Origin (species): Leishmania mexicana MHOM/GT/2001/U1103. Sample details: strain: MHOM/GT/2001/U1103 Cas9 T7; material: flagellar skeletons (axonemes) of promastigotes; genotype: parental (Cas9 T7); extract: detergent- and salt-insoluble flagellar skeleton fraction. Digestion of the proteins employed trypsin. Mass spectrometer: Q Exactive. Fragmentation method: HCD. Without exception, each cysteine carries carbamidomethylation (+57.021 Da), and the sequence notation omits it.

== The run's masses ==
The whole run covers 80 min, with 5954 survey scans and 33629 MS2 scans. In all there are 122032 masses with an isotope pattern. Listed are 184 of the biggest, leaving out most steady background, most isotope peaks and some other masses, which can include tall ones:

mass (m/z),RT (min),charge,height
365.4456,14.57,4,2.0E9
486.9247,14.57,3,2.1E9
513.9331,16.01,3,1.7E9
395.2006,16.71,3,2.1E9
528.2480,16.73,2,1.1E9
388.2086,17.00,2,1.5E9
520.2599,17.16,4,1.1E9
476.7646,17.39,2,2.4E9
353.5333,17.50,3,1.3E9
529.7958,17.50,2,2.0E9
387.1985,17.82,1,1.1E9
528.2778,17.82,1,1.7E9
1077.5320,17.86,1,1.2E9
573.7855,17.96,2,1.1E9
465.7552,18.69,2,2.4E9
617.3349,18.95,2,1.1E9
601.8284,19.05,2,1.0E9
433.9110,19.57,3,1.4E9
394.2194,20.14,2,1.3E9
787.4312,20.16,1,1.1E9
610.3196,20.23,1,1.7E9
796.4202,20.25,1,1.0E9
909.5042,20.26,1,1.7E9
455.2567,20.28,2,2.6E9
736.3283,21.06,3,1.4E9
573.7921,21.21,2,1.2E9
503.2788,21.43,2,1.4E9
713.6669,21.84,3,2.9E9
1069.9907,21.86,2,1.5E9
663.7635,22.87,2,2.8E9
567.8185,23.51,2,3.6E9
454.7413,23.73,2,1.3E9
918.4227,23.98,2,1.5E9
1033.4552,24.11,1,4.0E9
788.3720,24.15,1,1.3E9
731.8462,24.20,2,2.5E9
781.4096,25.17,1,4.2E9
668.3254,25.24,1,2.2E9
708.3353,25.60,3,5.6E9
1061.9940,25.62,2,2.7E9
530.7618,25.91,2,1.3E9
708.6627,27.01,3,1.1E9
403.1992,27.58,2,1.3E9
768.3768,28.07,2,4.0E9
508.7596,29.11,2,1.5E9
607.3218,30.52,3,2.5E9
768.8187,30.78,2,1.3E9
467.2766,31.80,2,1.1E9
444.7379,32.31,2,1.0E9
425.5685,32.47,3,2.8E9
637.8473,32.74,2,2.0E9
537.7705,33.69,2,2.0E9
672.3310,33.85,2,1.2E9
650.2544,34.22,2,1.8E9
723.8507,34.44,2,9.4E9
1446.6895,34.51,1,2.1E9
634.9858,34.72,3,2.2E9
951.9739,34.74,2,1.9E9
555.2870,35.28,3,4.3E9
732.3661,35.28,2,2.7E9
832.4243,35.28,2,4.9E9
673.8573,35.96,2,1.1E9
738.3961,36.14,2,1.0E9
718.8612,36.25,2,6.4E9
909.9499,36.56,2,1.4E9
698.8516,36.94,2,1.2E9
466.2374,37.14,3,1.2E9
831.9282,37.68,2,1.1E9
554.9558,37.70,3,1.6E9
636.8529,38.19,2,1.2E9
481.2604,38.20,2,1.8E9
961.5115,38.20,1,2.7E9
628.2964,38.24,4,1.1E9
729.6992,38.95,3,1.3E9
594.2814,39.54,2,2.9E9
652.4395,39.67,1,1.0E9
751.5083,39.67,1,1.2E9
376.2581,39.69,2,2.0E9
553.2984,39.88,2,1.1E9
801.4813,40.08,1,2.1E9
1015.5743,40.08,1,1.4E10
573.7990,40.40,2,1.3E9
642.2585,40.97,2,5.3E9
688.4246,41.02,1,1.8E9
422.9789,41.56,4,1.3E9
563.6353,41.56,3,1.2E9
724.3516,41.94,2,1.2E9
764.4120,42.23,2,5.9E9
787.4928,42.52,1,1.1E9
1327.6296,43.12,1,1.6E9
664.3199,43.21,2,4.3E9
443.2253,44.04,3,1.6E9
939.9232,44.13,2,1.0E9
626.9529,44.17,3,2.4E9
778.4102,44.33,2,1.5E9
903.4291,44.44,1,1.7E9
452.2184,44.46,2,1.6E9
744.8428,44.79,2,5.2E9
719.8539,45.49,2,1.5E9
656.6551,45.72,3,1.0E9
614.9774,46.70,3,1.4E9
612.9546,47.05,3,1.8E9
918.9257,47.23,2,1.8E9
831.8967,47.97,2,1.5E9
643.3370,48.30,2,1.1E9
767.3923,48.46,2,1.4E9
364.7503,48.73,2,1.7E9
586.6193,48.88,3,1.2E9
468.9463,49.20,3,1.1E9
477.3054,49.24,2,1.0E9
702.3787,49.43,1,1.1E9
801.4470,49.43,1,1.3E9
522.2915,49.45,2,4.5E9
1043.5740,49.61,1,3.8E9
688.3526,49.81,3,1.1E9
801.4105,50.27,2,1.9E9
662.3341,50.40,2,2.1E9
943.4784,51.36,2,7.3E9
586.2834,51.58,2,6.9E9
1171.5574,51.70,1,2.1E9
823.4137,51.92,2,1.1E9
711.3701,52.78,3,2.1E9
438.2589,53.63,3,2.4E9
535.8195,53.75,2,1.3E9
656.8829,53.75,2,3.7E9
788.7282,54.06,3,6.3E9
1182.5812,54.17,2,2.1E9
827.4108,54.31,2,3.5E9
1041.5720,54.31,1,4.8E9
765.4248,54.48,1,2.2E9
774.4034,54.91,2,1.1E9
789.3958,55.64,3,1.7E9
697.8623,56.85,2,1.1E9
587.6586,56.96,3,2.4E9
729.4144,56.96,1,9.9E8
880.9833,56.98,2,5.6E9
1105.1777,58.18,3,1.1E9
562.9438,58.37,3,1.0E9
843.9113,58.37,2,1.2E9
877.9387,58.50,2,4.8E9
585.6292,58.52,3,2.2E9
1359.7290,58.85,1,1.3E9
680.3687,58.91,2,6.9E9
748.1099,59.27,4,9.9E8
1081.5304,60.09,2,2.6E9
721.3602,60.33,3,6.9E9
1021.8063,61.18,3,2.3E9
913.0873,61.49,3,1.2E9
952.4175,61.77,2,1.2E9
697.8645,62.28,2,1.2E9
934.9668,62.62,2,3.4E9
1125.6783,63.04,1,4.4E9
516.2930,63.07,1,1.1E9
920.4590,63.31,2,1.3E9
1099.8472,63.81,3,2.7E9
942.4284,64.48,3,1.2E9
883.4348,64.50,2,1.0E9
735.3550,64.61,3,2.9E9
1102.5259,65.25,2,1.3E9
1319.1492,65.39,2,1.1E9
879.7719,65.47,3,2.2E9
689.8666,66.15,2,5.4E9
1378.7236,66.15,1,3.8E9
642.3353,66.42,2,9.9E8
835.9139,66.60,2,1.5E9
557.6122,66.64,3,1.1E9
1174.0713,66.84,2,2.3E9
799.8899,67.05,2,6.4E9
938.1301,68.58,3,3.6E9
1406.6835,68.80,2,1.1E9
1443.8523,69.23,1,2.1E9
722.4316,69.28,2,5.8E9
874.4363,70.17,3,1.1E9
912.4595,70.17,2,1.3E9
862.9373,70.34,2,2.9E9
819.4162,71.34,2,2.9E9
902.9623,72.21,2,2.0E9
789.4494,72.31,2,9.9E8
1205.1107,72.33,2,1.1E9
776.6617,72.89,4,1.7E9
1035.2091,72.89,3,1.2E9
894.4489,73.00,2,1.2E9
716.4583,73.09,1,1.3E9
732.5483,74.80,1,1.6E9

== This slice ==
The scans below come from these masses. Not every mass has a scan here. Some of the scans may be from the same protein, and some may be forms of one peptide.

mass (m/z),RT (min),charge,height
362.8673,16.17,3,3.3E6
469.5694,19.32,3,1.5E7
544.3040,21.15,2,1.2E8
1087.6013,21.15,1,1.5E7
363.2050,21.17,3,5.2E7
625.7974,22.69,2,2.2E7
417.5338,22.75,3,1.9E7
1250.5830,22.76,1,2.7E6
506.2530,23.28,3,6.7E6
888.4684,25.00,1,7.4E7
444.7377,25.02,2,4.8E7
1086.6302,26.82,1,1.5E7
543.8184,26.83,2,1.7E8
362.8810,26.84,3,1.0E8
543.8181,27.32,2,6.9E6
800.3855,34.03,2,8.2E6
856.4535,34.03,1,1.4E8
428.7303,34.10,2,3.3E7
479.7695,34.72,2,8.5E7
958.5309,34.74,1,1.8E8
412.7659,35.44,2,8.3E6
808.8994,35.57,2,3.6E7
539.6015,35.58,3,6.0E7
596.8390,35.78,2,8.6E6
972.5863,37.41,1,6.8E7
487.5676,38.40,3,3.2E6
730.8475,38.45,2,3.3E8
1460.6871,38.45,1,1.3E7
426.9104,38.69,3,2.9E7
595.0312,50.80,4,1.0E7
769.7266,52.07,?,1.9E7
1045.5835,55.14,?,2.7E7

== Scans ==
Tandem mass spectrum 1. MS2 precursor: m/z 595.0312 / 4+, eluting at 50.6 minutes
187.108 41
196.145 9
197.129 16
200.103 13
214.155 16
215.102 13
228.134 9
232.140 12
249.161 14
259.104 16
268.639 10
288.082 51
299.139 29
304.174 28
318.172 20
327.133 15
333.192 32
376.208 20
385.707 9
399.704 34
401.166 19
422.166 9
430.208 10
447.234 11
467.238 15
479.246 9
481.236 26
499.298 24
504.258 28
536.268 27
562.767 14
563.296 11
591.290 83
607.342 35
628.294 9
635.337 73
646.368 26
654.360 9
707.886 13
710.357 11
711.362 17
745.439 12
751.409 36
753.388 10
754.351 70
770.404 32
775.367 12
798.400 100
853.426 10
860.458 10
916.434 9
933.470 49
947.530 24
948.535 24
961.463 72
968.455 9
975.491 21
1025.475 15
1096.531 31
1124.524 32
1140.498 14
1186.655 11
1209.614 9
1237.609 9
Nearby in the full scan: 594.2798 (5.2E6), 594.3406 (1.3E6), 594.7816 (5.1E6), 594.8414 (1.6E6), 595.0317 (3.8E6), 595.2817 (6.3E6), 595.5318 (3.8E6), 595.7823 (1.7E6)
Annotated peaks: y2 333.192, y3 447.234, y4 504.258, y5 591.290, y6 754.351, y7 853.426, y8 968.455, y9 1025.475, b4 479.246, b5 536.268, b5++ 268.639, b6 635.337, b6++ 318.172, b7 798.400, b7++ 399.704, b8 961.463, b8++ 481.236, b9 1124.524, b9++ 562.767, b10 1237.609, y3-NH3 430.208, a6 607.342, a7 770.404, a8 933.470, a9 1096.531, a10 1209.614, internal DV-CO 187.108, internal DV 215.102, internal LN 228.134, internal SGN 259.104, internal YY-CO 299.139, internal YY 327.133, internal YSGN 422.166
First choice: RHGQGVYYYLNGDVYSGNWK isolated at M+1, 90%

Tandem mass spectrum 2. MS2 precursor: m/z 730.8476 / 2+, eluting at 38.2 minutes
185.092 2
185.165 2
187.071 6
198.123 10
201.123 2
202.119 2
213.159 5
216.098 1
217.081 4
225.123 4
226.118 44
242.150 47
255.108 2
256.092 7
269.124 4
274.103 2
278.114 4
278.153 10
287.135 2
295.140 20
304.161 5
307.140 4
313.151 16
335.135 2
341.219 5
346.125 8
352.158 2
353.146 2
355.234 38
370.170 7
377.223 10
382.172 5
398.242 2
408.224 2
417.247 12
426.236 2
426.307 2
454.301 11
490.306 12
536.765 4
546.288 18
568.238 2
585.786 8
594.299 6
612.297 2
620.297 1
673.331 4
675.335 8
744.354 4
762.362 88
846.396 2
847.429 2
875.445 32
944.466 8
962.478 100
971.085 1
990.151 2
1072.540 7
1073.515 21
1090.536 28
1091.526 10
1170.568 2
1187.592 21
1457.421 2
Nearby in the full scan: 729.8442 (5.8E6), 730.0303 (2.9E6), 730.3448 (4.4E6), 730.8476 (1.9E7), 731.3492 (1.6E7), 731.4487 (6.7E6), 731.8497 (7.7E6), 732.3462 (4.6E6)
Annotated peaks: y2 304.161, y3 417.247, y4 546.288, y5 675.335, y6 762.362, y7 875.445, y8 962.478, y9 1090.536, y10 1187.592, y10++ 594.299, b2 187.071, b3 274.103, y2-NH3 287.135, y6-H2O 744.354, y8-H2O 944.466, y9-NH3 1073.515, y9-H2O++ 536.765, y10-NH3 1170.568, y10-NH3++ 585.786, b3-H2O 256.092, b4-H2O 353.146, b6-H2O 568.238, internal SP 185.092, internal PQ-CO 198.123, internal SI 201.123, internal QS 216.098, internal SE 217.081, internal PQ 226.118, internal SPQ-H2O 295.140, internal SPQ 313.151, internal SEE 346.125, internal GSPQ 370.170, internal PQSI 426.236
First choice: EGSPQSISEELER, 99%
Protein: Uncharacterized protein (LMXM_23_0080, E9AW08)

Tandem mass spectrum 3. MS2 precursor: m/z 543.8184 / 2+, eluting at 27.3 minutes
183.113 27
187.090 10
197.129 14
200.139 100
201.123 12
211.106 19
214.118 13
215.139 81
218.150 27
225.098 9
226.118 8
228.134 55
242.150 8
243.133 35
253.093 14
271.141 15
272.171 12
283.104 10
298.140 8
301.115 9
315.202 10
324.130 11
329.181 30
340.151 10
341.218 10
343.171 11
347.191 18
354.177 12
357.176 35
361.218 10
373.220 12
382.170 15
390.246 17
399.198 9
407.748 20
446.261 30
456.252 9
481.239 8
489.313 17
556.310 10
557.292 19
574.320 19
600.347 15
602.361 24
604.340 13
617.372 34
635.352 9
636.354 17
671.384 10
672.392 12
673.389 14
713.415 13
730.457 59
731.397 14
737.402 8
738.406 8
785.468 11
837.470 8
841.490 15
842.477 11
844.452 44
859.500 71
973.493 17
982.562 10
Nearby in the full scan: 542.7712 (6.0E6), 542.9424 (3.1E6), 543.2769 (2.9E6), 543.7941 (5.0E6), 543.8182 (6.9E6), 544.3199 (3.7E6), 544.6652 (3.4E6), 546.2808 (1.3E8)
Annotated peaks: y3 390.246, y4 489.313, y5 617.372, y6 730.457, y7 859.500, b2 228.134, b3 357.176, y3-NH3 373.220, y5-NH3 600.347, y7-H2O 841.490, y7-NH3 842.477, b2-NH3 211.106, b3-NH3 340.151, a2 200.139, a3 329.181, internal LQV 341.218
First choice: NLELQVSRK, 99%
Protein: Uncharacterized protein (LMXM_23_0080, E9AW08)

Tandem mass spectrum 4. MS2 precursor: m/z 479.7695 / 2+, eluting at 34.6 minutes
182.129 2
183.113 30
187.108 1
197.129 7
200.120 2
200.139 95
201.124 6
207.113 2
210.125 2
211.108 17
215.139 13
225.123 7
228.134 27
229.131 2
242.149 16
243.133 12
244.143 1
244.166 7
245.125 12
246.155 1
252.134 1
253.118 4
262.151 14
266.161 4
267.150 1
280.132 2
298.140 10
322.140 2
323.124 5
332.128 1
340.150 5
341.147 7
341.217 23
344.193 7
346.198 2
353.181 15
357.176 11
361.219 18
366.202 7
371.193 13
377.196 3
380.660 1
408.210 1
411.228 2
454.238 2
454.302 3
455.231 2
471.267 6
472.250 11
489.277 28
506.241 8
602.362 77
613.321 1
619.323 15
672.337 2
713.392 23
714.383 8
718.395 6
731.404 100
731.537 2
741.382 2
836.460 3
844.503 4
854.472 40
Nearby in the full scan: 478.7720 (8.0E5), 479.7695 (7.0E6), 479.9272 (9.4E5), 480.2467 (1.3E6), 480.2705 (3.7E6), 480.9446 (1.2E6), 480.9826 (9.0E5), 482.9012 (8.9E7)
Compared with scan 3, this peptide measures about 128.10 Da lighter. The peaks in common include scan 3's b2 and b3. Moved by the same mass: that scan's y3 to 262.151 (y2 here), y4 to 361.219 (y3 here), y5 to 489.277 (y4 here), y6 to 602.362 (y5 here), y7 to 731.404 (y6 here).
Annotated peaks: y2 262.151, y3 361.219, y4 489.277, y5 602.362, y6 731.404, y6++ 366.202, b2 228.134, b3 357.176, y2-H2O 244.143, y2-NH3 245.125, y3-NH3 344.193, y4-H2O 471.267, y4-NH3 472.250, y6-H2O 713.392, y6-NH3 714.383, b2-H2O 210.125, b2-NH3 211.108, b3-NH3 340.150, a2 200.139, internal VS 187.108, internal LE-CO 215.139, internal LE-H2O 225.123, internal LQ 242.149, internal LE 243.133, internal LQV 341.217, internal ELQ-H2O 353.181, internal ELQ 371.193
First choice: NLELQVSR, 99%
Protein: Uncharacterized protein (LMXM_23_0080, E9AW08)

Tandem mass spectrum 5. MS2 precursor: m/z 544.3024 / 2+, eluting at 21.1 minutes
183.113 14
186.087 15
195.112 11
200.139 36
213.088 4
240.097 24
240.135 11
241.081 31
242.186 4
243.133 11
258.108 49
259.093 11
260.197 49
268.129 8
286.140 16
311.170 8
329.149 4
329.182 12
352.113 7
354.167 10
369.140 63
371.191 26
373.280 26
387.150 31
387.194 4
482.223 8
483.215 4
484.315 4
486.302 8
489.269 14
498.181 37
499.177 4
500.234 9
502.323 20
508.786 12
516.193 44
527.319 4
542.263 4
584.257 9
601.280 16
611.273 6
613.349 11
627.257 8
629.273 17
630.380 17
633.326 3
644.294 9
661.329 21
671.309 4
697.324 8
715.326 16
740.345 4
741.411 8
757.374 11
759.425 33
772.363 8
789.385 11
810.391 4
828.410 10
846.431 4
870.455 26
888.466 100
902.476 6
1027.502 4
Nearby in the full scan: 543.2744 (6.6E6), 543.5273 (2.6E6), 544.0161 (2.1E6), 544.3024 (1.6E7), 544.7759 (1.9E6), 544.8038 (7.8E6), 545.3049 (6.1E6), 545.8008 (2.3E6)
Annotated peaks: y2 260.197, y3 373.280, y4 502.323, y5 630.380, y6 759.425, y7 888.466, y8++ 508.786, b2 200.139, b3 329.182, b6 715.326, b7 828.410, y2-H2O 242.186, y4-H2O 484.315, y5-NH3 613.349, y6-H2O 741.411, y7-H2O 870.455, b2-NH3 183.113, b3-H2O 311.170, b7-H2O 810.391, internal EQ-H2O 240.097, internal EE-H2O 241.081, internal EL 243.133, internal EQ 258.108, internal EE 259.093, internal EEQ-H2O 369.140, internal QEL 371.191, internal EEQ 387.150, internal EQEL 500.234, internal EEQE 516.193
First choice: AKEEQELLK, 99%
Protein: Uncharacterized protein (LMXM_23_0080, E9AW08)

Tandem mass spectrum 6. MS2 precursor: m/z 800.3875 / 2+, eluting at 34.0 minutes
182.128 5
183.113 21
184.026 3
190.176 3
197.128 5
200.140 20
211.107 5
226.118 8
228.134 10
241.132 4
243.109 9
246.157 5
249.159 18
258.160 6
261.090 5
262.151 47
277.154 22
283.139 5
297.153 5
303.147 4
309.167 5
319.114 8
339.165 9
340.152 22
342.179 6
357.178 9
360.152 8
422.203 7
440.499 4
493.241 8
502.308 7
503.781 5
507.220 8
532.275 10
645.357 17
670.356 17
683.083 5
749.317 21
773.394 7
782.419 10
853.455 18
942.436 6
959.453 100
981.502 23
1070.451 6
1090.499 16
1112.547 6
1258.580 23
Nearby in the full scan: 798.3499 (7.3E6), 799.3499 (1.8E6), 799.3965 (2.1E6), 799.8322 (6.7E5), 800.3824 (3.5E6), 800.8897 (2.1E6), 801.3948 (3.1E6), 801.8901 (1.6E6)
Annotated peaks: y6 532.275, y7 645.357, y8 782.419, y9 853.455, y11 981.502, y12 1112.547, b2 228.134, b3 357.178, b2-NH3 211.107, b3-H2O 339.165, b3-NH3 340.152, a2 200.140
First choice: QVEMMGAAHLEGGAAK, 98%
Protein: Long-chain-fatty-acid-CoA ligase (LMXM_01_0520, E9AJD9)

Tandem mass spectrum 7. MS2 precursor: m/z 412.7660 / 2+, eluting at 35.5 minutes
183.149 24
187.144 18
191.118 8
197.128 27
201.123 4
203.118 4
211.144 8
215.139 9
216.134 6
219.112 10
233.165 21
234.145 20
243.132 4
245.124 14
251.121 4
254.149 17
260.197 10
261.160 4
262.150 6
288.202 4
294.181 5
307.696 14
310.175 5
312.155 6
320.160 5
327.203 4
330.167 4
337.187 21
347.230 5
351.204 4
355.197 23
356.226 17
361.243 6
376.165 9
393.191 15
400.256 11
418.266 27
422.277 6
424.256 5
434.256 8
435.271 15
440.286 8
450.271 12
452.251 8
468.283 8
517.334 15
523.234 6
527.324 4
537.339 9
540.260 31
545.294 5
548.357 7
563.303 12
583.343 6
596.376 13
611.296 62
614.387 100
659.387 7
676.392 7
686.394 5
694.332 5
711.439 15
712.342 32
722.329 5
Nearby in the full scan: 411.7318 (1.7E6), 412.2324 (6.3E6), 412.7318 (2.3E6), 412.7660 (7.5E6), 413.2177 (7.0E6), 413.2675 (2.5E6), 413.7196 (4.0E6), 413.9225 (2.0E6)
Annotated peaks: y2 260.197, y3 361.243, y4 418.266, y5 517.334, y6 614.387, y6++ 307.696, y7 711.439, y7++ 356.226, b2 211.144, y4-H2O 400.256, y4-NH3++ 201.123, y6-H2O 596.376, a2 183.149, internal PVG 254.149, internal PPV 294.181, internal PPVG 351.204, internal PVGT 355.197, internal PPVGT 452.251, internal PVGTL 468.283
First choice: LPPVGTLK, 99%
Protein: Long-chain-fatty-acid-CoA ligase (LMXM_01_0520, E9AJD9)
Likely also present: LTAFMSR, charge 2, m/z 413.22; its peaks: b2 215.139, y2 262.150, y3 393.191, y4 540.260, y5 611.296, y6 712.342

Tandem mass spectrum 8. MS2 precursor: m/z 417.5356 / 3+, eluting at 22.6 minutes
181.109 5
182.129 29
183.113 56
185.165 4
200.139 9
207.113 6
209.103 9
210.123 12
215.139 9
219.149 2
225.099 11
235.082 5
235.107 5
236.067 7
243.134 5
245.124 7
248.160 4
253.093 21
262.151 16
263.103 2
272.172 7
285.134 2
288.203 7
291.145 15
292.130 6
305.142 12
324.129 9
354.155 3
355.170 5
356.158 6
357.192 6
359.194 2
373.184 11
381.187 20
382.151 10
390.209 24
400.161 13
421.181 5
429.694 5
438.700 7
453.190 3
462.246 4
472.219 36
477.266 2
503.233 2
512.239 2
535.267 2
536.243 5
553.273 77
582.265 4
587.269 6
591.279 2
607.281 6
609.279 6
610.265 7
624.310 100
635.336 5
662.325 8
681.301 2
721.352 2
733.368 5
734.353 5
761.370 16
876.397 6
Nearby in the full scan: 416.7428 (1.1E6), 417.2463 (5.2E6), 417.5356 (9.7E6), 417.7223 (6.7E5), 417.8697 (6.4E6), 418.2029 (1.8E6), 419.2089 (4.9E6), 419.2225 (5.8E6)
Annotated peaks: y2 262.151, y3 390.209, y4 553.273, y5 624.310, y6 761.370, y6++ 381.187, y7 876.397, y7++ 438.700, y8++ 512.239, y2-NH3 245.124, y3-NH3 373.184, y4-H2O 535.267, y4-NH3 536.243, y5-NH3 607.281, y7-H2O++ 429.694, y8-H2O++ 503.233, b2-H2O 210.123, b3-H2O 357.192, b4-H2O 472.219, b5-H2O 609.279, b5-NH3 610.265, b5-H2O++ 305.142, b6-NH3 681.301, a2 200.139, internal HA-CO 181.109, internal AY-CO 207.113, internal HA 209.103, internal DH-CO 225.099, internal AY 235.107, internal DH 253.093, internal FD 263.103, internal YQ 292.130, internal DHA 324.129, internal FDH 400.161
First choice: QVFDHAYQSR, 99%
Protein: Long-chain-fatty-acid-CoA ligase (LMXM_01_0520, E9AJD9)

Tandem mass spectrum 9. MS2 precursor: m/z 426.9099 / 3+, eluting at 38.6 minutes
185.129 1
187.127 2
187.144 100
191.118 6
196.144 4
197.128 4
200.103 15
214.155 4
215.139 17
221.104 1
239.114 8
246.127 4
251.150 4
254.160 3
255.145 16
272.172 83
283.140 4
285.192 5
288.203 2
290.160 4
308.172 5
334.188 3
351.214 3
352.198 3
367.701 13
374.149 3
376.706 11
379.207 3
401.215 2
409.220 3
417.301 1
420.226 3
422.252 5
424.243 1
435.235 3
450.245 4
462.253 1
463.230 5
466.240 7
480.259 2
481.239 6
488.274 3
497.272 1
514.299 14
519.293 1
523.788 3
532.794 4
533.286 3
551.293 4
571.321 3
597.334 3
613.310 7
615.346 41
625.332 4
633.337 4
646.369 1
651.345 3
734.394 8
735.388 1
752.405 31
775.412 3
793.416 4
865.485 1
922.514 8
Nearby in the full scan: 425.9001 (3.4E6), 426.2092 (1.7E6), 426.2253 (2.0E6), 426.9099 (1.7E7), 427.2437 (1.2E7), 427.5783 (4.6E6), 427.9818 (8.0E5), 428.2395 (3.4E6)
Annotated peaks: y2 272.172, y3 401.215, y4 514.299, y5 615.346, y5++ 308.172, y6 752.405, y6++ 376.706, y7 865.485, y8 922.514, y9++ 497.272, y10++ 532.794, b2 215.139, y2-H2O 254.160, y2-NH3 255.145, y5-H2O 597.334, y6-H2O 734.394, y6-H2O++ 367.701, y7-H2O++ 424.243, y9-H2O++ 488.274, y10-H2O++ 523.788, b2-H2O 197.128, b7-H2O 646.369, a2 187.144, internal LA 185.129, internal AAG 200.103, internal HT-H2O 221.104, internal HT 239.114, internal LH 251.150, internal LHT-H2O 334.188, internal LHT 352.198, internal AGLH 379.207, internal GLHT 409.220, internal HTLE 481.239
First choice: TLAAGLHTLEPR, 99%
Protein: Long-chain-fatty-acid-CoA ligase (LMXM_01_0520, E9AJD9)

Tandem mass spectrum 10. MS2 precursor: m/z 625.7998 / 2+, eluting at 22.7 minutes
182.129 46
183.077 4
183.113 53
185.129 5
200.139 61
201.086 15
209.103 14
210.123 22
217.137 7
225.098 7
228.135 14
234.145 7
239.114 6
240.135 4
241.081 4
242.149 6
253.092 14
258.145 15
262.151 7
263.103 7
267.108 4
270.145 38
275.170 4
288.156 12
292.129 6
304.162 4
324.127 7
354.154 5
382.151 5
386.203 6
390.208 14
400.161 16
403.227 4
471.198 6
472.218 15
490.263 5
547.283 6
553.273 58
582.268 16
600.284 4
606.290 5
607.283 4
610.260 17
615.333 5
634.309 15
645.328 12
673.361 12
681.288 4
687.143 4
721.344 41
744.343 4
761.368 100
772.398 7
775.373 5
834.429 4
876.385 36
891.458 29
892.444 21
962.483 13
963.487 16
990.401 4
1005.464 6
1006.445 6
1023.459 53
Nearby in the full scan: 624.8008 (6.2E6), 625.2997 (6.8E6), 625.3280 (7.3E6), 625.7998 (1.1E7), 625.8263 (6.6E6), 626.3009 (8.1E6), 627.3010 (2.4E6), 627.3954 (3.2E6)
The same neutral mass as scan 8, at another charge and at about the same time. Recurring here: scan 8's y2, y3, y4, y6 and y7.
Annotated peaks: y2 262.151, y3 390.208, y4 553.273, y6 761.368, y7 876.385, y8 1023.459, b2 228.135, y5-H2O 606.290, y5-NH3 607.283, y6-NH3 744.343, y8-H2O 1005.464, y8-NH3 1006.445, b2-H2O 210.123, b4-H2O 472.218, b5-NH3 610.260, b6-NH3 681.288, a2 200.139, internal HA 209.103, internal DH-CO 225.098, internal DH 253.092, internal FD 263.103, internal YQ 292.129, internal DHA 324.127, internal FDH 400.161, internal FDHA 471.198
First choice: QVFDHAYQSR, 99%
Protein: Long-chain-fatty-acid-CoA ligase (LMXM_01_0520, E9AJD9)
Likely also present: SSIAGISSGSQQK, charge 2, m/z 625.32; its peaks: y2 275.170, b3 288.156, y3 403.227, y4 490.263, y5 547.283, y7 721.344, y8 834.429, y9 891.458, y10 962.483

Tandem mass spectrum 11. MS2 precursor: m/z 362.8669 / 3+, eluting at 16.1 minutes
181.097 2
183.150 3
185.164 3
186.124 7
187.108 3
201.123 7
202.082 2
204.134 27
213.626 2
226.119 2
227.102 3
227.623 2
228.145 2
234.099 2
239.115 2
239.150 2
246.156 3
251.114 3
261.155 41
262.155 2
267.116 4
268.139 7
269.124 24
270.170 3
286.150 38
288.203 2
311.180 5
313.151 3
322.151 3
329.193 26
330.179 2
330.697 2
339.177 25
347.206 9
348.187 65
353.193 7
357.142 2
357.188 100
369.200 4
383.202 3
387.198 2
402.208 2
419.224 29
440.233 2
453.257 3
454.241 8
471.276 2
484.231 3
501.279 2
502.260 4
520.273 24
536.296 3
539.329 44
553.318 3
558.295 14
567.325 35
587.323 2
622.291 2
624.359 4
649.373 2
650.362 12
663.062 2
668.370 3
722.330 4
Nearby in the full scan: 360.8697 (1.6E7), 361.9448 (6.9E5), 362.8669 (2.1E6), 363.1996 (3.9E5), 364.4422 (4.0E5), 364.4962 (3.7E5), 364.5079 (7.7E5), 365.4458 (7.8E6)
Annotated peaks: y2 204.134, y3 261.155, y4 348.187, y5 419.224, y6 520.273, b2 286.150, b3 357.188, b4 454.241, b4++ 227.623, b5 567.325, b6 668.370, y2-H2O 186.124, y2-NH3 187.108, y4-H2O 330.179, y6-H2O 502.260, b2-H2O 268.139, b2-NH3 269.124, b3-H2O 339.177, b6-H2O 650.362, a3 329.193, a5 539.329, internal SGG 202.082, internal RA 228.145
First choice: ERAPLTASGGK, 99%
Protein: Long-chain-fatty-acid-CoA ligase (LMXM_01_0520, E9AJD9)

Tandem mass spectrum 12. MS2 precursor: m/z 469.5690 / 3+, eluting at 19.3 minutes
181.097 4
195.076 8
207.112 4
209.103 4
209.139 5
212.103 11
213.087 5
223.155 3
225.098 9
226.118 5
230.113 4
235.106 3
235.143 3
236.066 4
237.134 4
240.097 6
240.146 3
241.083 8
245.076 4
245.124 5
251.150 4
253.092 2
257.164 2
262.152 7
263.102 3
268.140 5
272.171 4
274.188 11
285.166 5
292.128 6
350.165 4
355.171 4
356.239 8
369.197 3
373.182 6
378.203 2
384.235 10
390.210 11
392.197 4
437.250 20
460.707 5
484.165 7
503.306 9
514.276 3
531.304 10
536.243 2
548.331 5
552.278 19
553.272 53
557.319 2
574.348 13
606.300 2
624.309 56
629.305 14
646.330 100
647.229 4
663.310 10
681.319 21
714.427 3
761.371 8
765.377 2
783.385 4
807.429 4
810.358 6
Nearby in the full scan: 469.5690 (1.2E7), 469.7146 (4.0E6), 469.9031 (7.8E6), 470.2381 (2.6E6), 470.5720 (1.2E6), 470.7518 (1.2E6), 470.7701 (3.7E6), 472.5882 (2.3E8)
Against scan 10, this peptide measures about 156.10 Da heavier. Shared peaks include scan 10's y2, y3, y4 and y6. Shifted by that mass: scan 10's b2 to 384.235 (b3 here).
Annotated peaks: y2 262.152, y3 390.210, y4 553.272, y5 624.309, y6 761.371, b2 285.166, b3 384.235, b4 531.304, b5 646.330, b6 783.385, b6++ 392.197, y2-NH3 245.124, y3-NH3 373.182, y4-NH3 536.243, y5-H2O 606.300, b2-NH3 268.140, b4-NH3 514.276, b5-NH3 629.305, b6-H2O 765.377, a3 356.239, a4 503.306, internal AY-CO 207.112, internal HA 209.103, internal DH-CO 225.098, internal AY 235.106, internal DH 253.092, internal FD 263.102, internal YQ 292.128
First choice: RQVFDHAYQSR, 99%
Protein: Long-chain-fatty-acid-CoA ligase (LMXM_01_0520, E9AJD9)
Likely also present: QEEDYVR, charge 2, m/z 469.71; its peaks: y2 274.188, y3 437.250, y4 552.278, y5 681.319, y6 810.358

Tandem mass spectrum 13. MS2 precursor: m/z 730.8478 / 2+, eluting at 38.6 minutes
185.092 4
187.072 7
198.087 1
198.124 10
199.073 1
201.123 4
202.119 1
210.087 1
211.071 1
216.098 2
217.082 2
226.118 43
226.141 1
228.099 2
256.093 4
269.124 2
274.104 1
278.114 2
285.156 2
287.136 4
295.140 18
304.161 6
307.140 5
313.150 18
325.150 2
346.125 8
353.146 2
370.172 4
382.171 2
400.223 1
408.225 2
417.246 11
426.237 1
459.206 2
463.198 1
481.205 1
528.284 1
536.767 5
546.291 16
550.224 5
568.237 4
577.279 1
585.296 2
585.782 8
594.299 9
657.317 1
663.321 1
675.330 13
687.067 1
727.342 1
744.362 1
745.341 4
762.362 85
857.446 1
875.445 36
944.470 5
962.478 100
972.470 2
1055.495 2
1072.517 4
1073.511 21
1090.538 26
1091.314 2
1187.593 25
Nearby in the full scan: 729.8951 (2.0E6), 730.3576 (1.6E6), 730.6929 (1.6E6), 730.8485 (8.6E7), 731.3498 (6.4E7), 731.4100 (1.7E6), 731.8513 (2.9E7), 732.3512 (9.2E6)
Same precursor as scan 2 and at about the same time. Recurring here: that scan's y4, y5, y6, y7, y8, y9, y10 and y10++.
Annotated peaks: y2 304.161, y3 417.246, y4 546.291, y5 675.330, y6 762.362, y7 875.445, y8 962.478, y9 1090.538, y10 1187.593, y10++ 594.299, b2 187.072, b3 274.104, y2-NH3 287.136, y3-NH3 400.223, y4-H2O 528.284, y5-H2O 657.317, y6-NH3 745.341, y7-H2O 857.446, y8-H2O 944.470, y9-H2O 1072.517, y9-NH3 1073.511, y9-H2O++ 536.767, y10-H2O++ 585.296, y10-NH3++ 585.782, b3-H2O 256.093, b4-H2O 353.146, b5-H2O 481.205, b6-H2O 568.237, internal SP 185.092, internal QS-H2O 198.087, internal PQ-CO 198.124, internal SE-H2O 199.073, internal SI 201.123, internal QS 216.098, internal SE 217.082, internal PQ 226.118, internal SPQ-H2O 295.140, internal SPQ 313.150, internal SEE 346.125, internal GSPQ 370.172, internal PQSI 426.237, internal ISEE 459.206
First choice: EGSPQSISEELER, 99%
Protein: Uncharacterized protein (LMXM_23_0080, E9AW08)

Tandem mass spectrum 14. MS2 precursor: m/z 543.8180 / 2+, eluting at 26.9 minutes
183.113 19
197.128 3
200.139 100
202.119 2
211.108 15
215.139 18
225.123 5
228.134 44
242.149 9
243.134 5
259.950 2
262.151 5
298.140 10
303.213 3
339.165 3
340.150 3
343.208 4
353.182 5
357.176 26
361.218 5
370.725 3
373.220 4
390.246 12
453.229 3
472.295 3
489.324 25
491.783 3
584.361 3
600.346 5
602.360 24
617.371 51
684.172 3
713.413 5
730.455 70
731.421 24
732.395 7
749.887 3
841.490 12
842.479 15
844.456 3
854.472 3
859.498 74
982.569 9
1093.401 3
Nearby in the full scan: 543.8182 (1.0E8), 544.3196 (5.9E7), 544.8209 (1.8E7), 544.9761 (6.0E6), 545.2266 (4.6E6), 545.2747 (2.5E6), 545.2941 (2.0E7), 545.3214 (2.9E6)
The same precursor as scan 3 and at about the same time. Shared peaks include scan 3's b2, b3, y3, y5, y6 and y7.
Annotated peaks: y2 303.213, y3 390.246, y5 617.371, y6 730.455, y7 859.498, b2 228.134, b3 357.176, y3-NH3 373.220, y5-NH3 600.346, y7-H2O 841.490, y7-NH3 842.479, b2-NH3 211.108, b3-H2O 339.165, b3-NH3 340.150, b4-NH3 453.229, a2 200.139, internal LE-CO 215.139, internal LE-H2O 225.123, internal LQ 242.149, internal LE 243.134, internal VSR 343.208
First choice: NLELQVSRK, 99%
Protein: Uncharacterized protein (LMXM_23_0080, E9AW08)

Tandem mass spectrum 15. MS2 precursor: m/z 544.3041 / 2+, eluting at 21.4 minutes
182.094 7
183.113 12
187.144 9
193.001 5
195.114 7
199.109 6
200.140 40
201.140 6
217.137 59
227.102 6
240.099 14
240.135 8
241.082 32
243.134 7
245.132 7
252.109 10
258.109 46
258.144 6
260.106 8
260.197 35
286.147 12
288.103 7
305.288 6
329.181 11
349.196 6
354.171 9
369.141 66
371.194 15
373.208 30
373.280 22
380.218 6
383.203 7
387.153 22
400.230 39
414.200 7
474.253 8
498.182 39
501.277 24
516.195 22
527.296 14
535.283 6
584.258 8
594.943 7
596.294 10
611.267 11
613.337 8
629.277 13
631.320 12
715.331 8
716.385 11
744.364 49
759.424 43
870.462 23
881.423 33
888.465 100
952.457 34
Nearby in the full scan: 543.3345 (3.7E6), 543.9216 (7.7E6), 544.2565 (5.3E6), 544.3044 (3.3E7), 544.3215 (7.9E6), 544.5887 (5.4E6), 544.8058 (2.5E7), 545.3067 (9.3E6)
The same precursor as scan 5 and at about the same time. Recurring here: scan 5's b2, b3, b6, y2, y3, y6 and y7.
Annotated peaks: y2 260.197, y3 373.280, y6 759.424, y6++ 380.218, y7 888.465, b2 200.140, b3 329.181, b6 715.331, y7-H2O 870.462, b2-NH3 183.113, internal EEQ-H2O 369.141, internal QEL 371.194, internal EEQ 387.153, internal EEQE 516.195
First choice: AKEEQELLK, 98%
Protein: Uncharacterized protein (LMXM_23_0080, E9AW08)
Likely also present: LMSSMQAHNETPAGR, charge 3, m/z 543.92; its peaks: b2 245.132, y4 400.230, y5 501.277, y7 744.364, y8 881.423, y9 952.457

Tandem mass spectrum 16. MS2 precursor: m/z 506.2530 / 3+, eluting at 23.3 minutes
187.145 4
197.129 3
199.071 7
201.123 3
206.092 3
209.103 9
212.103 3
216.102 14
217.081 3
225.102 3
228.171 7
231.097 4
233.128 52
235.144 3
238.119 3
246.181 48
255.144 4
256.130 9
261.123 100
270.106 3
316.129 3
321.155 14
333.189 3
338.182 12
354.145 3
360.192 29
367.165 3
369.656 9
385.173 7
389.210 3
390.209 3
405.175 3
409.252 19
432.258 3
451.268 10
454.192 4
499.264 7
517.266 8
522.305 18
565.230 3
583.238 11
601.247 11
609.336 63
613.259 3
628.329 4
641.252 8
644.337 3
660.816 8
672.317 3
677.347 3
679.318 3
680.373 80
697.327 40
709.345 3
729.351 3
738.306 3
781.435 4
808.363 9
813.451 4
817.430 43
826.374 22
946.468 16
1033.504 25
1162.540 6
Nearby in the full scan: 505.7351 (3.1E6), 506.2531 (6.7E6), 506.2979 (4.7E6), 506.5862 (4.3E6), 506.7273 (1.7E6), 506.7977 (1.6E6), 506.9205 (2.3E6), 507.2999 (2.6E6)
Annotated peaks: y2 338.182, y3 451.268, y4 522.305, y5 609.336, y6 680.373, y7 817.430, y8 946.468, y9 1033.504, y9++ 517.266, y10 1162.540, y12++ 660.816, y13++ 709.345, b2 197.129, y2-NH3 321.155, internal PGT-H2O 238.119, internal PGT 256.130, internal PGTE 385.173, internal PGTESE 601.247
First choice: VPGTESEHASAIYR, 99%
Protein: Long-chain-fatty-acid-CoA ligase (LMXM_01_0520, E9AJD9)

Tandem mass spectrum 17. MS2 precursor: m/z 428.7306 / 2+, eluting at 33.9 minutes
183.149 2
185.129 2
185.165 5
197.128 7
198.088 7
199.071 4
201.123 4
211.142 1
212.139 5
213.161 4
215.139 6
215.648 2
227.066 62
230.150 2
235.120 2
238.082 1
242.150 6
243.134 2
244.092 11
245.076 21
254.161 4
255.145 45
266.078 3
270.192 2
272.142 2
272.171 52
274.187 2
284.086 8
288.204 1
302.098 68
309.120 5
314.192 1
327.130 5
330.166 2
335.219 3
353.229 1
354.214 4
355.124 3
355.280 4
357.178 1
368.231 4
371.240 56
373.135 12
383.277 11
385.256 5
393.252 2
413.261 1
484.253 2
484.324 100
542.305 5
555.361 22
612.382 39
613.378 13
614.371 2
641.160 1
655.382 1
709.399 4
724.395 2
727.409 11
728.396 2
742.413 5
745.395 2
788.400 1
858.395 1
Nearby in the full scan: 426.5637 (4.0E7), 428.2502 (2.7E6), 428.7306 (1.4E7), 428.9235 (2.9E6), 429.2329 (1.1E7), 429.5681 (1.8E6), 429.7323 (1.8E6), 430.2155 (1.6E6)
Annotated peaks: y2 272.171, y3 371.240, y4 484.324, y5 555.361, y6 612.382, y7 727.409, b2 245.076, b3 302.098, b4 373.135, y2-H2O 254.161, y2-NH3 255.145, y3-H2O 353.229, y3-NH3 354.214, y7-H2O 709.399, b2-H2O 227.066, b3-H2O 284.086, b4-H2O 355.124, internal AI 185.129, internal IV-CO 185.165, internal VP 197.128, internal IV 213.161, internal GAI 242.150, internal DGA 244.092, internal DGAI 357.178
First choice: [+42.0106]-SDGAIVPR, 99%
Protein: Uncharacterized protein (LMXM_23_0080, E9AW08)

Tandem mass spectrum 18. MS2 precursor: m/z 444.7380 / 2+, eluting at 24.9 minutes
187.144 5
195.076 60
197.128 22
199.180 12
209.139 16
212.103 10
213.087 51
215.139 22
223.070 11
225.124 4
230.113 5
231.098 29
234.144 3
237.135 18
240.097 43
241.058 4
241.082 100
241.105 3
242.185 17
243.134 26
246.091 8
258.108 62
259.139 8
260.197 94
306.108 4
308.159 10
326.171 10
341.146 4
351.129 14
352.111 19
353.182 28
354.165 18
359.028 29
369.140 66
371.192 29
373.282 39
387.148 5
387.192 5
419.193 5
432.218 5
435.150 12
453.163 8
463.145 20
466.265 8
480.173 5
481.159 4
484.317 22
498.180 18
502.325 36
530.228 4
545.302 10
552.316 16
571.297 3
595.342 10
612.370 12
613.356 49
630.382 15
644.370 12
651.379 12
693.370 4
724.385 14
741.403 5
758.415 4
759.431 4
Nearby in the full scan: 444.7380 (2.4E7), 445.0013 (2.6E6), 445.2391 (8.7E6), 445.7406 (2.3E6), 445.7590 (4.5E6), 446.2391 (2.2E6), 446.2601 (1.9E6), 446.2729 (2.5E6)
Relative to scan 5, this peptide measures about 199.13 Da lighter. The peaks in common include that scan's y2, y3, y4, y5 and y6.
Annotated peaks: y2 260.197, y3 373.282, y4 502.325, y5 630.382, y6 759.431, b3 387.148, y2-H2O 242.185, y4-H2O 484.317, y5-H2O 612.370, y5-NH3 613.356, b2-H2O 241.082, b3-H2O 369.140, b4-H2O 498.180, a2 231.098, internal EL-CO 215.139, internal EL-H2O 225.124, internal EQ-CO 230.113, internal EQ-H2O 240.097, internal EL 243.134, internal EQ 258.108, internal QEL-H2O 353.182, internal QEL 371.192
First choice: EEQELLK, 99%
Protein: Uncharacterized protein (LMXM_23_0080, E9AW08)

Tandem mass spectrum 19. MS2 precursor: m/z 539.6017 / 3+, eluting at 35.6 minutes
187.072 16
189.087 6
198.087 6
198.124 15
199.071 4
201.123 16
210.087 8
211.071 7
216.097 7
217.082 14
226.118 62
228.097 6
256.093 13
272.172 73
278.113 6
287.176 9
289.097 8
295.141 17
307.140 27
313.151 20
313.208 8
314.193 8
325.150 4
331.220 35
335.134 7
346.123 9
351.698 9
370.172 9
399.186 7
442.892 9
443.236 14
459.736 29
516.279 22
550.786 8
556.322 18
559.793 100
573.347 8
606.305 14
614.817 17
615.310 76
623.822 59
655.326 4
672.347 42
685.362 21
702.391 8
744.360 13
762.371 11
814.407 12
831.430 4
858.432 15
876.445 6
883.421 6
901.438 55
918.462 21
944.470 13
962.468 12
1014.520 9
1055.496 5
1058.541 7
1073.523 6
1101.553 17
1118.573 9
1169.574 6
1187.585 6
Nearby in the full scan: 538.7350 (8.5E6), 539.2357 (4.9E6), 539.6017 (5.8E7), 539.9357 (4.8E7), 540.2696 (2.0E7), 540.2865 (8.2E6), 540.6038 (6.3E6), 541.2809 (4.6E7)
Compared with scan 13, the neutral mass is about 156.10 Da heavier. Recurring here: scan 13's b2. Moved by the same mass: that scan's y3 to 573.347 (y4 here), y4 to 702.391 (y5 here), y5 to 831.430 (y6 here), y6 to 918.462 (y7 here), y8 to 1118.573 (y9 here).
Annotated peaks: y2 331.220, y4 573.347, y4++ 287.176, y5 702.391, y5++ 351.698, y6 831.430, y7 918.462, y7++ 459.736, y8++ 516.279, y9 1118.573, y9++ 559.793, y10++ 623.822, y11++ 672.347, b2 187.072, y2-H2O 313.208, y2-NH3 314.193, y3-NH3 443.236, y4-NH3 556.322, y5-NH3 685.362, y6-NH3 814.407, y7-NH3 901.438, y8-NH3 1014.520, y9-NH3 1101.553, y9-H2O++ 550.786, y10-H2O++ 614.817, y10-NH3++ 615.310, b3-H2O 256.093, internal SE-CO 189.087, internal QS-H2O 198.087, internal PQ-CO 198.124, internal SE-H2O 199.071, internal SI 201.123, internal QS 216.097, internal SE 217.082, internal PQ 226.118, internal SPQ-H2O 295.141, internal SPQ 313.151, internal SEE 346.123, internal GSPQ 370.172
First choice: EGSPQSISEELERR, 99%
Protein: Uncharacterized protein (LMXM_23_0080, E9AW08)

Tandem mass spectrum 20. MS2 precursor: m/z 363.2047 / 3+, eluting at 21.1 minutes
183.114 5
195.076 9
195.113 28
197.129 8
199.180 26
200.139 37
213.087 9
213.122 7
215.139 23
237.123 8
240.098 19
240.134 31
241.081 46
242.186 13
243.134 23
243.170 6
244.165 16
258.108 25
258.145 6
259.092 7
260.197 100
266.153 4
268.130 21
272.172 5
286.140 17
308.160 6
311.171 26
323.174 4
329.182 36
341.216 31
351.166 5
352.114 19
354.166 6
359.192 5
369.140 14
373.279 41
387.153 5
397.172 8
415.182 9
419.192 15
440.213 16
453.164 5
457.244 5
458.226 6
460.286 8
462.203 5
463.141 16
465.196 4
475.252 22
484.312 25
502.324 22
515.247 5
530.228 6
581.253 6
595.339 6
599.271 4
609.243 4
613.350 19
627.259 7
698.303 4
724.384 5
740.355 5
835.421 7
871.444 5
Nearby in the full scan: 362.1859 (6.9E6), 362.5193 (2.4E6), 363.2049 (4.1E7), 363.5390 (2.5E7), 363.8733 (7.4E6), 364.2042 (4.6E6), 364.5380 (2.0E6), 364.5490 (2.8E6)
The same neutral mass as scan 15, at another charge and at about the same time. Shared peaks include scan 15's b2, b3, y2 and y3.
Annotated peaks: y2 260.197, y3 373.279, y4 502.324, b2 200.139, b3 329.182, b4 458.226, y2-H2O 242.186, y2-NH3 243.170, y4-H2O 484.312, y5-NH3 613.350, y7-NH3 871.444, b2-NH3 183.114, b3-H2O 311.171, b4-H2O 440.213, b6-NH3 698.303, internal EEQ-H2O 369.140, internal EEQ 387.153, internal KEEQ 515.247
First choice: AKEEQELLK, 99%
Protein: Uncharacterized protein (LMXM_23_0080, E9AW08)

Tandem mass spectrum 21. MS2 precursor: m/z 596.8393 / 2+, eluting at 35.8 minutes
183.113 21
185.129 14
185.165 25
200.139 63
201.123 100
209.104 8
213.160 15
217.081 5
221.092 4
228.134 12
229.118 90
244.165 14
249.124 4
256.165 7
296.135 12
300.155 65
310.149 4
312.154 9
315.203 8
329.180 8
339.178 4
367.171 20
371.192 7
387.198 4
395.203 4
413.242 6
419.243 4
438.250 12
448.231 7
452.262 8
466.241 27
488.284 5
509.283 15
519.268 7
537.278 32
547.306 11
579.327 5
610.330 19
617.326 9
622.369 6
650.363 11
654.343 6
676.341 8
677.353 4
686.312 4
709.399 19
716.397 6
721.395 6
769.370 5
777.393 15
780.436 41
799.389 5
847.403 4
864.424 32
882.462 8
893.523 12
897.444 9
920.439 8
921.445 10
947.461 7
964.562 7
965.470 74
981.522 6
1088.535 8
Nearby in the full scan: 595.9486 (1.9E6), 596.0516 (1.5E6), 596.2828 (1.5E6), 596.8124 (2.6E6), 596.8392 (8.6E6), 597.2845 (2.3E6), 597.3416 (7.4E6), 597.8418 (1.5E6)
Annotated peaks: y2 244.165, y3 315.203, y4 452.262, y6 610.330, y7 709.399, y8 780.436, y9 893.523, y10 964.562, b2 229.118, b3 300.155, b4 413.242, a2 201.123, internal AVG 228.134, internal AIA 256.165, internal GTH 296.135, internal THA 310.149, internal AVGT 329.180, internal GTHA 367.171, internal VGTH 395.203
First choice: DLAIAVGTHAPK, 98%
Protein: Malate dehydrogenase (LMXM_33_0160, E9B4I3)
Likely also present: VLVLDTDYKK, charge 2, m/z 597.34; its peaks: b2 213.160, y5 654.343, y6 769.370, y7 882.462, y8 981.522

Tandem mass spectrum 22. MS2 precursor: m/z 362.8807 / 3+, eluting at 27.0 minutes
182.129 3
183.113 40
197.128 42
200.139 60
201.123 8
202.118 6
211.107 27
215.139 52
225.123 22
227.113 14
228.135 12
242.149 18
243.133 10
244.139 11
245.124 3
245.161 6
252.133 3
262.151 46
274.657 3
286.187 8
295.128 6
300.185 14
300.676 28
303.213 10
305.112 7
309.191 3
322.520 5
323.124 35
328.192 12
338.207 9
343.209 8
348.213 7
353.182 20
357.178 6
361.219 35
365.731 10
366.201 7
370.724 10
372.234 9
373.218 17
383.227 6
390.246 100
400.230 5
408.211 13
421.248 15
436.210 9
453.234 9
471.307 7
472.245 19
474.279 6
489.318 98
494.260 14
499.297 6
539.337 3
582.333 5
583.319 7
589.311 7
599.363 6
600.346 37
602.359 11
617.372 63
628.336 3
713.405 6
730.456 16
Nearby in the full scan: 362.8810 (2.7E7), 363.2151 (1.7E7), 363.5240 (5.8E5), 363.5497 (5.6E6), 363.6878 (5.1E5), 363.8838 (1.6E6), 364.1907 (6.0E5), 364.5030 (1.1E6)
The same neutral mass as scan 14, in a different charge state and at about the same time. Recurring here: scan 14's b2, b3, y2, y3, y5 and y6.
Annotated peaks: y2 303.213, y3 390.246, y4 489.318, y4++ 245.161, y5 617.372, y5++ 309.191, y6 730.456, y6++ 365.731, b2 228.135, b3 357.178, y2-NH3 286.187, y3-H2O 372.234, y3-NH3 373.218, y4-H2O 471.307, y5-H2O 599.363, y5-NH3 600.346, y5-H2O++ 300.185, y5-NH3++ 300.676, y7-H2O++ 421.248, b2-NH3 211.107, b4-NH3 453.234, a2 200.139, internal LE-CO 215.139, internal LE-H2O 225.123, internal LQ 242.149, internal LE 243.133, internal SR 244.139, internal VSR 343.209
First choice: NLELQVSRK, 99%
Protein: Uncharacterized protein (LMXM_23_0080, E9AW08)

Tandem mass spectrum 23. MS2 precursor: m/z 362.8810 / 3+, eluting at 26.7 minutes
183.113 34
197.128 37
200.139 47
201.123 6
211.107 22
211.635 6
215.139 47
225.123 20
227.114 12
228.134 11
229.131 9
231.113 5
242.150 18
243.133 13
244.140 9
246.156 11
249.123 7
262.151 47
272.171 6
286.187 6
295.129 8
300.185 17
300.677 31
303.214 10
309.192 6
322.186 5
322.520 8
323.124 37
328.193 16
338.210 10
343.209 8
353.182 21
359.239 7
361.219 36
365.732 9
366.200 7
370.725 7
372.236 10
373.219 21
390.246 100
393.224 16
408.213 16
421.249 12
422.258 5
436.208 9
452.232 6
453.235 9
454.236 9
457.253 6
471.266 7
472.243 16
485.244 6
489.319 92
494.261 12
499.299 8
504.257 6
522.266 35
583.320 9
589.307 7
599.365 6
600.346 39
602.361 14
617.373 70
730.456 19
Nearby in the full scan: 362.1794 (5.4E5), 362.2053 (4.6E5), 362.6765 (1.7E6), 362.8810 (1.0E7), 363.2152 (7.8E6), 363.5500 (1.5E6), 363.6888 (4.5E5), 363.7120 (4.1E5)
The same neutral mass as scan 14, at another charge and at about the same time. The peaks in common include that scan's b2, y2, y3, y5 and y6.
Annotated peaks: y2 303.214, y3 390.246, y4 489.319, y5 617.373, y5++ 309.192, y6 730.456, y6++ 365.732, b2 228.134, y2-NH3 286.187, y3-H2O 372.236, y3-NH3 373.219, y5-H2O 599.365, y5-NH3 600.346, y5-H2O++ 300.185, y5-NH3++ 300.677, y7-H2O++ 421.249, b2-NH3 211.107, b4-NH3 453.235, a2 200.139, internal LE-CO 215.139, internal LE-H2O 225.123, internal LQ 242.150, internal LE 243.133, internal SR 244.140, internal VSR 343.209, internal QVSR 471.266
First choice: NLELQVSRK, 99%
Protein: Uncharacterized protein (LMXM_23_0080, E9AW08)

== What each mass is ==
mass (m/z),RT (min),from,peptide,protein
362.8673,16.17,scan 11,ERAPLTASGGK,Long-chain-fatty-acid-CoA ligase (E9AJD9)
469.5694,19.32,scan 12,RQVFDHAYQSR,Long-chain-fatty-acid-CoA ligase (E9AJD9)
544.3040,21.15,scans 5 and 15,AKEEQELLK,Uncharacterized protein (E9AW08)
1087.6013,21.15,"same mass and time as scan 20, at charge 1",AKEEQELLK,Uncharacterized protein (E9AW08)
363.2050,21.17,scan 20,AKEEQELLK,Uncharacterized protein (E9AW08)
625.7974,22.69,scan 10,QVFDHAYQSR,Long-chain-fatty-acid-CoA ligase (E9AJD9)
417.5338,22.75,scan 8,QVFDHAYQSR,Long-chain-fatty-acid-CoA ligase (E9AJD9)
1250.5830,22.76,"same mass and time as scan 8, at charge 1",QVFDHAYQSR,Long-chain-fatty-acid-CoA ligase (E9AJD9)
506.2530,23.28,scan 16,VPGTESEHASAIYR,Long-chain-fatty-acid-CoA ligase (E9AJD9)
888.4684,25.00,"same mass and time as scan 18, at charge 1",EEQELLK,Uncharacterized protein (E9AW08)
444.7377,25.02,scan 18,EEQELLK,Uncharacterized protein (E9AW08)
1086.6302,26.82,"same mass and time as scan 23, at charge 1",NLELQVSRK,Uncharacterized protein (E9AW08)
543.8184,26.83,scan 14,NLELQVSRK,Uncharacterized protein (E9AW08)
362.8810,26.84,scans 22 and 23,NLELQVSRK,Uncharacterized protein (E9AW08)
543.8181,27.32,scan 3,NLELQVSRK,Uncharacterized protein (E9AW08)
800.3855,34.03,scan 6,QVEMMGAAHLEGGAAK,Long-chain-fatty-acid-CoA ligase (E9AJD9)
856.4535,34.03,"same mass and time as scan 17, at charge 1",[+42.0106]-SDGAIVPR,Uncharacterized protein (E9AW08)
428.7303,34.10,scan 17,[+42.0106]-SDGAIVPR,Uncharacterized protein (E9AW08)
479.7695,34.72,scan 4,NLELQVSR,Uncharacterized protein (E9AW08)
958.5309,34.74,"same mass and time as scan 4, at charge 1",NLELQVSR,Uncharacterized protein (E9AW08)
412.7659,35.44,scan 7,LPPVGTLK,Long-chain-fatty-acid-CoA ligase (E9AJD9)
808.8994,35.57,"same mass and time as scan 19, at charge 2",EGSPQSISEELERR,Uncharacterized protein (E9AW08)
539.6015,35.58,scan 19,EGSPQSISEELERR,Uncharacterized protein (E9AW08)
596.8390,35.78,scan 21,DLAIAVGTHAPK,Malate dehydrogenase (E9B4I3)
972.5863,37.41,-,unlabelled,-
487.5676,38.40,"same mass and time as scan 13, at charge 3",EGSPQSISEELER,Uncharacterized protein (E9AW08)
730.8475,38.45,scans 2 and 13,EGSPQSISEELER,Uncharacterized protein (E9AW08)
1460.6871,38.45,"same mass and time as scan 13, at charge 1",EGSPQSISEELER,Uncharacterized protein (E9AW08)
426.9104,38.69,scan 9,TLAAGLHTLEPR,Long-chain-fatty-acid-CoA ligase (E9AJD9)
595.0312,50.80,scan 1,RHGQGVYYYLNGDVYSGNWK isolated at M+1,-
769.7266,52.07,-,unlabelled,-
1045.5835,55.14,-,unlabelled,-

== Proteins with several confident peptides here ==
- Scans 2, 3, 4, 5, 13, 14, 15, 17, 18, 19, 20, 22 and 23: 7 peptides of Uncharacterized protein (LMXM_23_0080, E9AW08). These scans cover residues 2-23, 29-37 and 44-52 of its 419 residues.
- Scans 6, 7, 8, 9, 10, 11, 12 and 16: 7 peptides of Long-chain-fatty-acid-CoA ligase (LMXM_01_0520, E9AJD9). These scans cover residues 41-54, 104-114, 256-271, 303-314 and 398-416 of its 715 residues.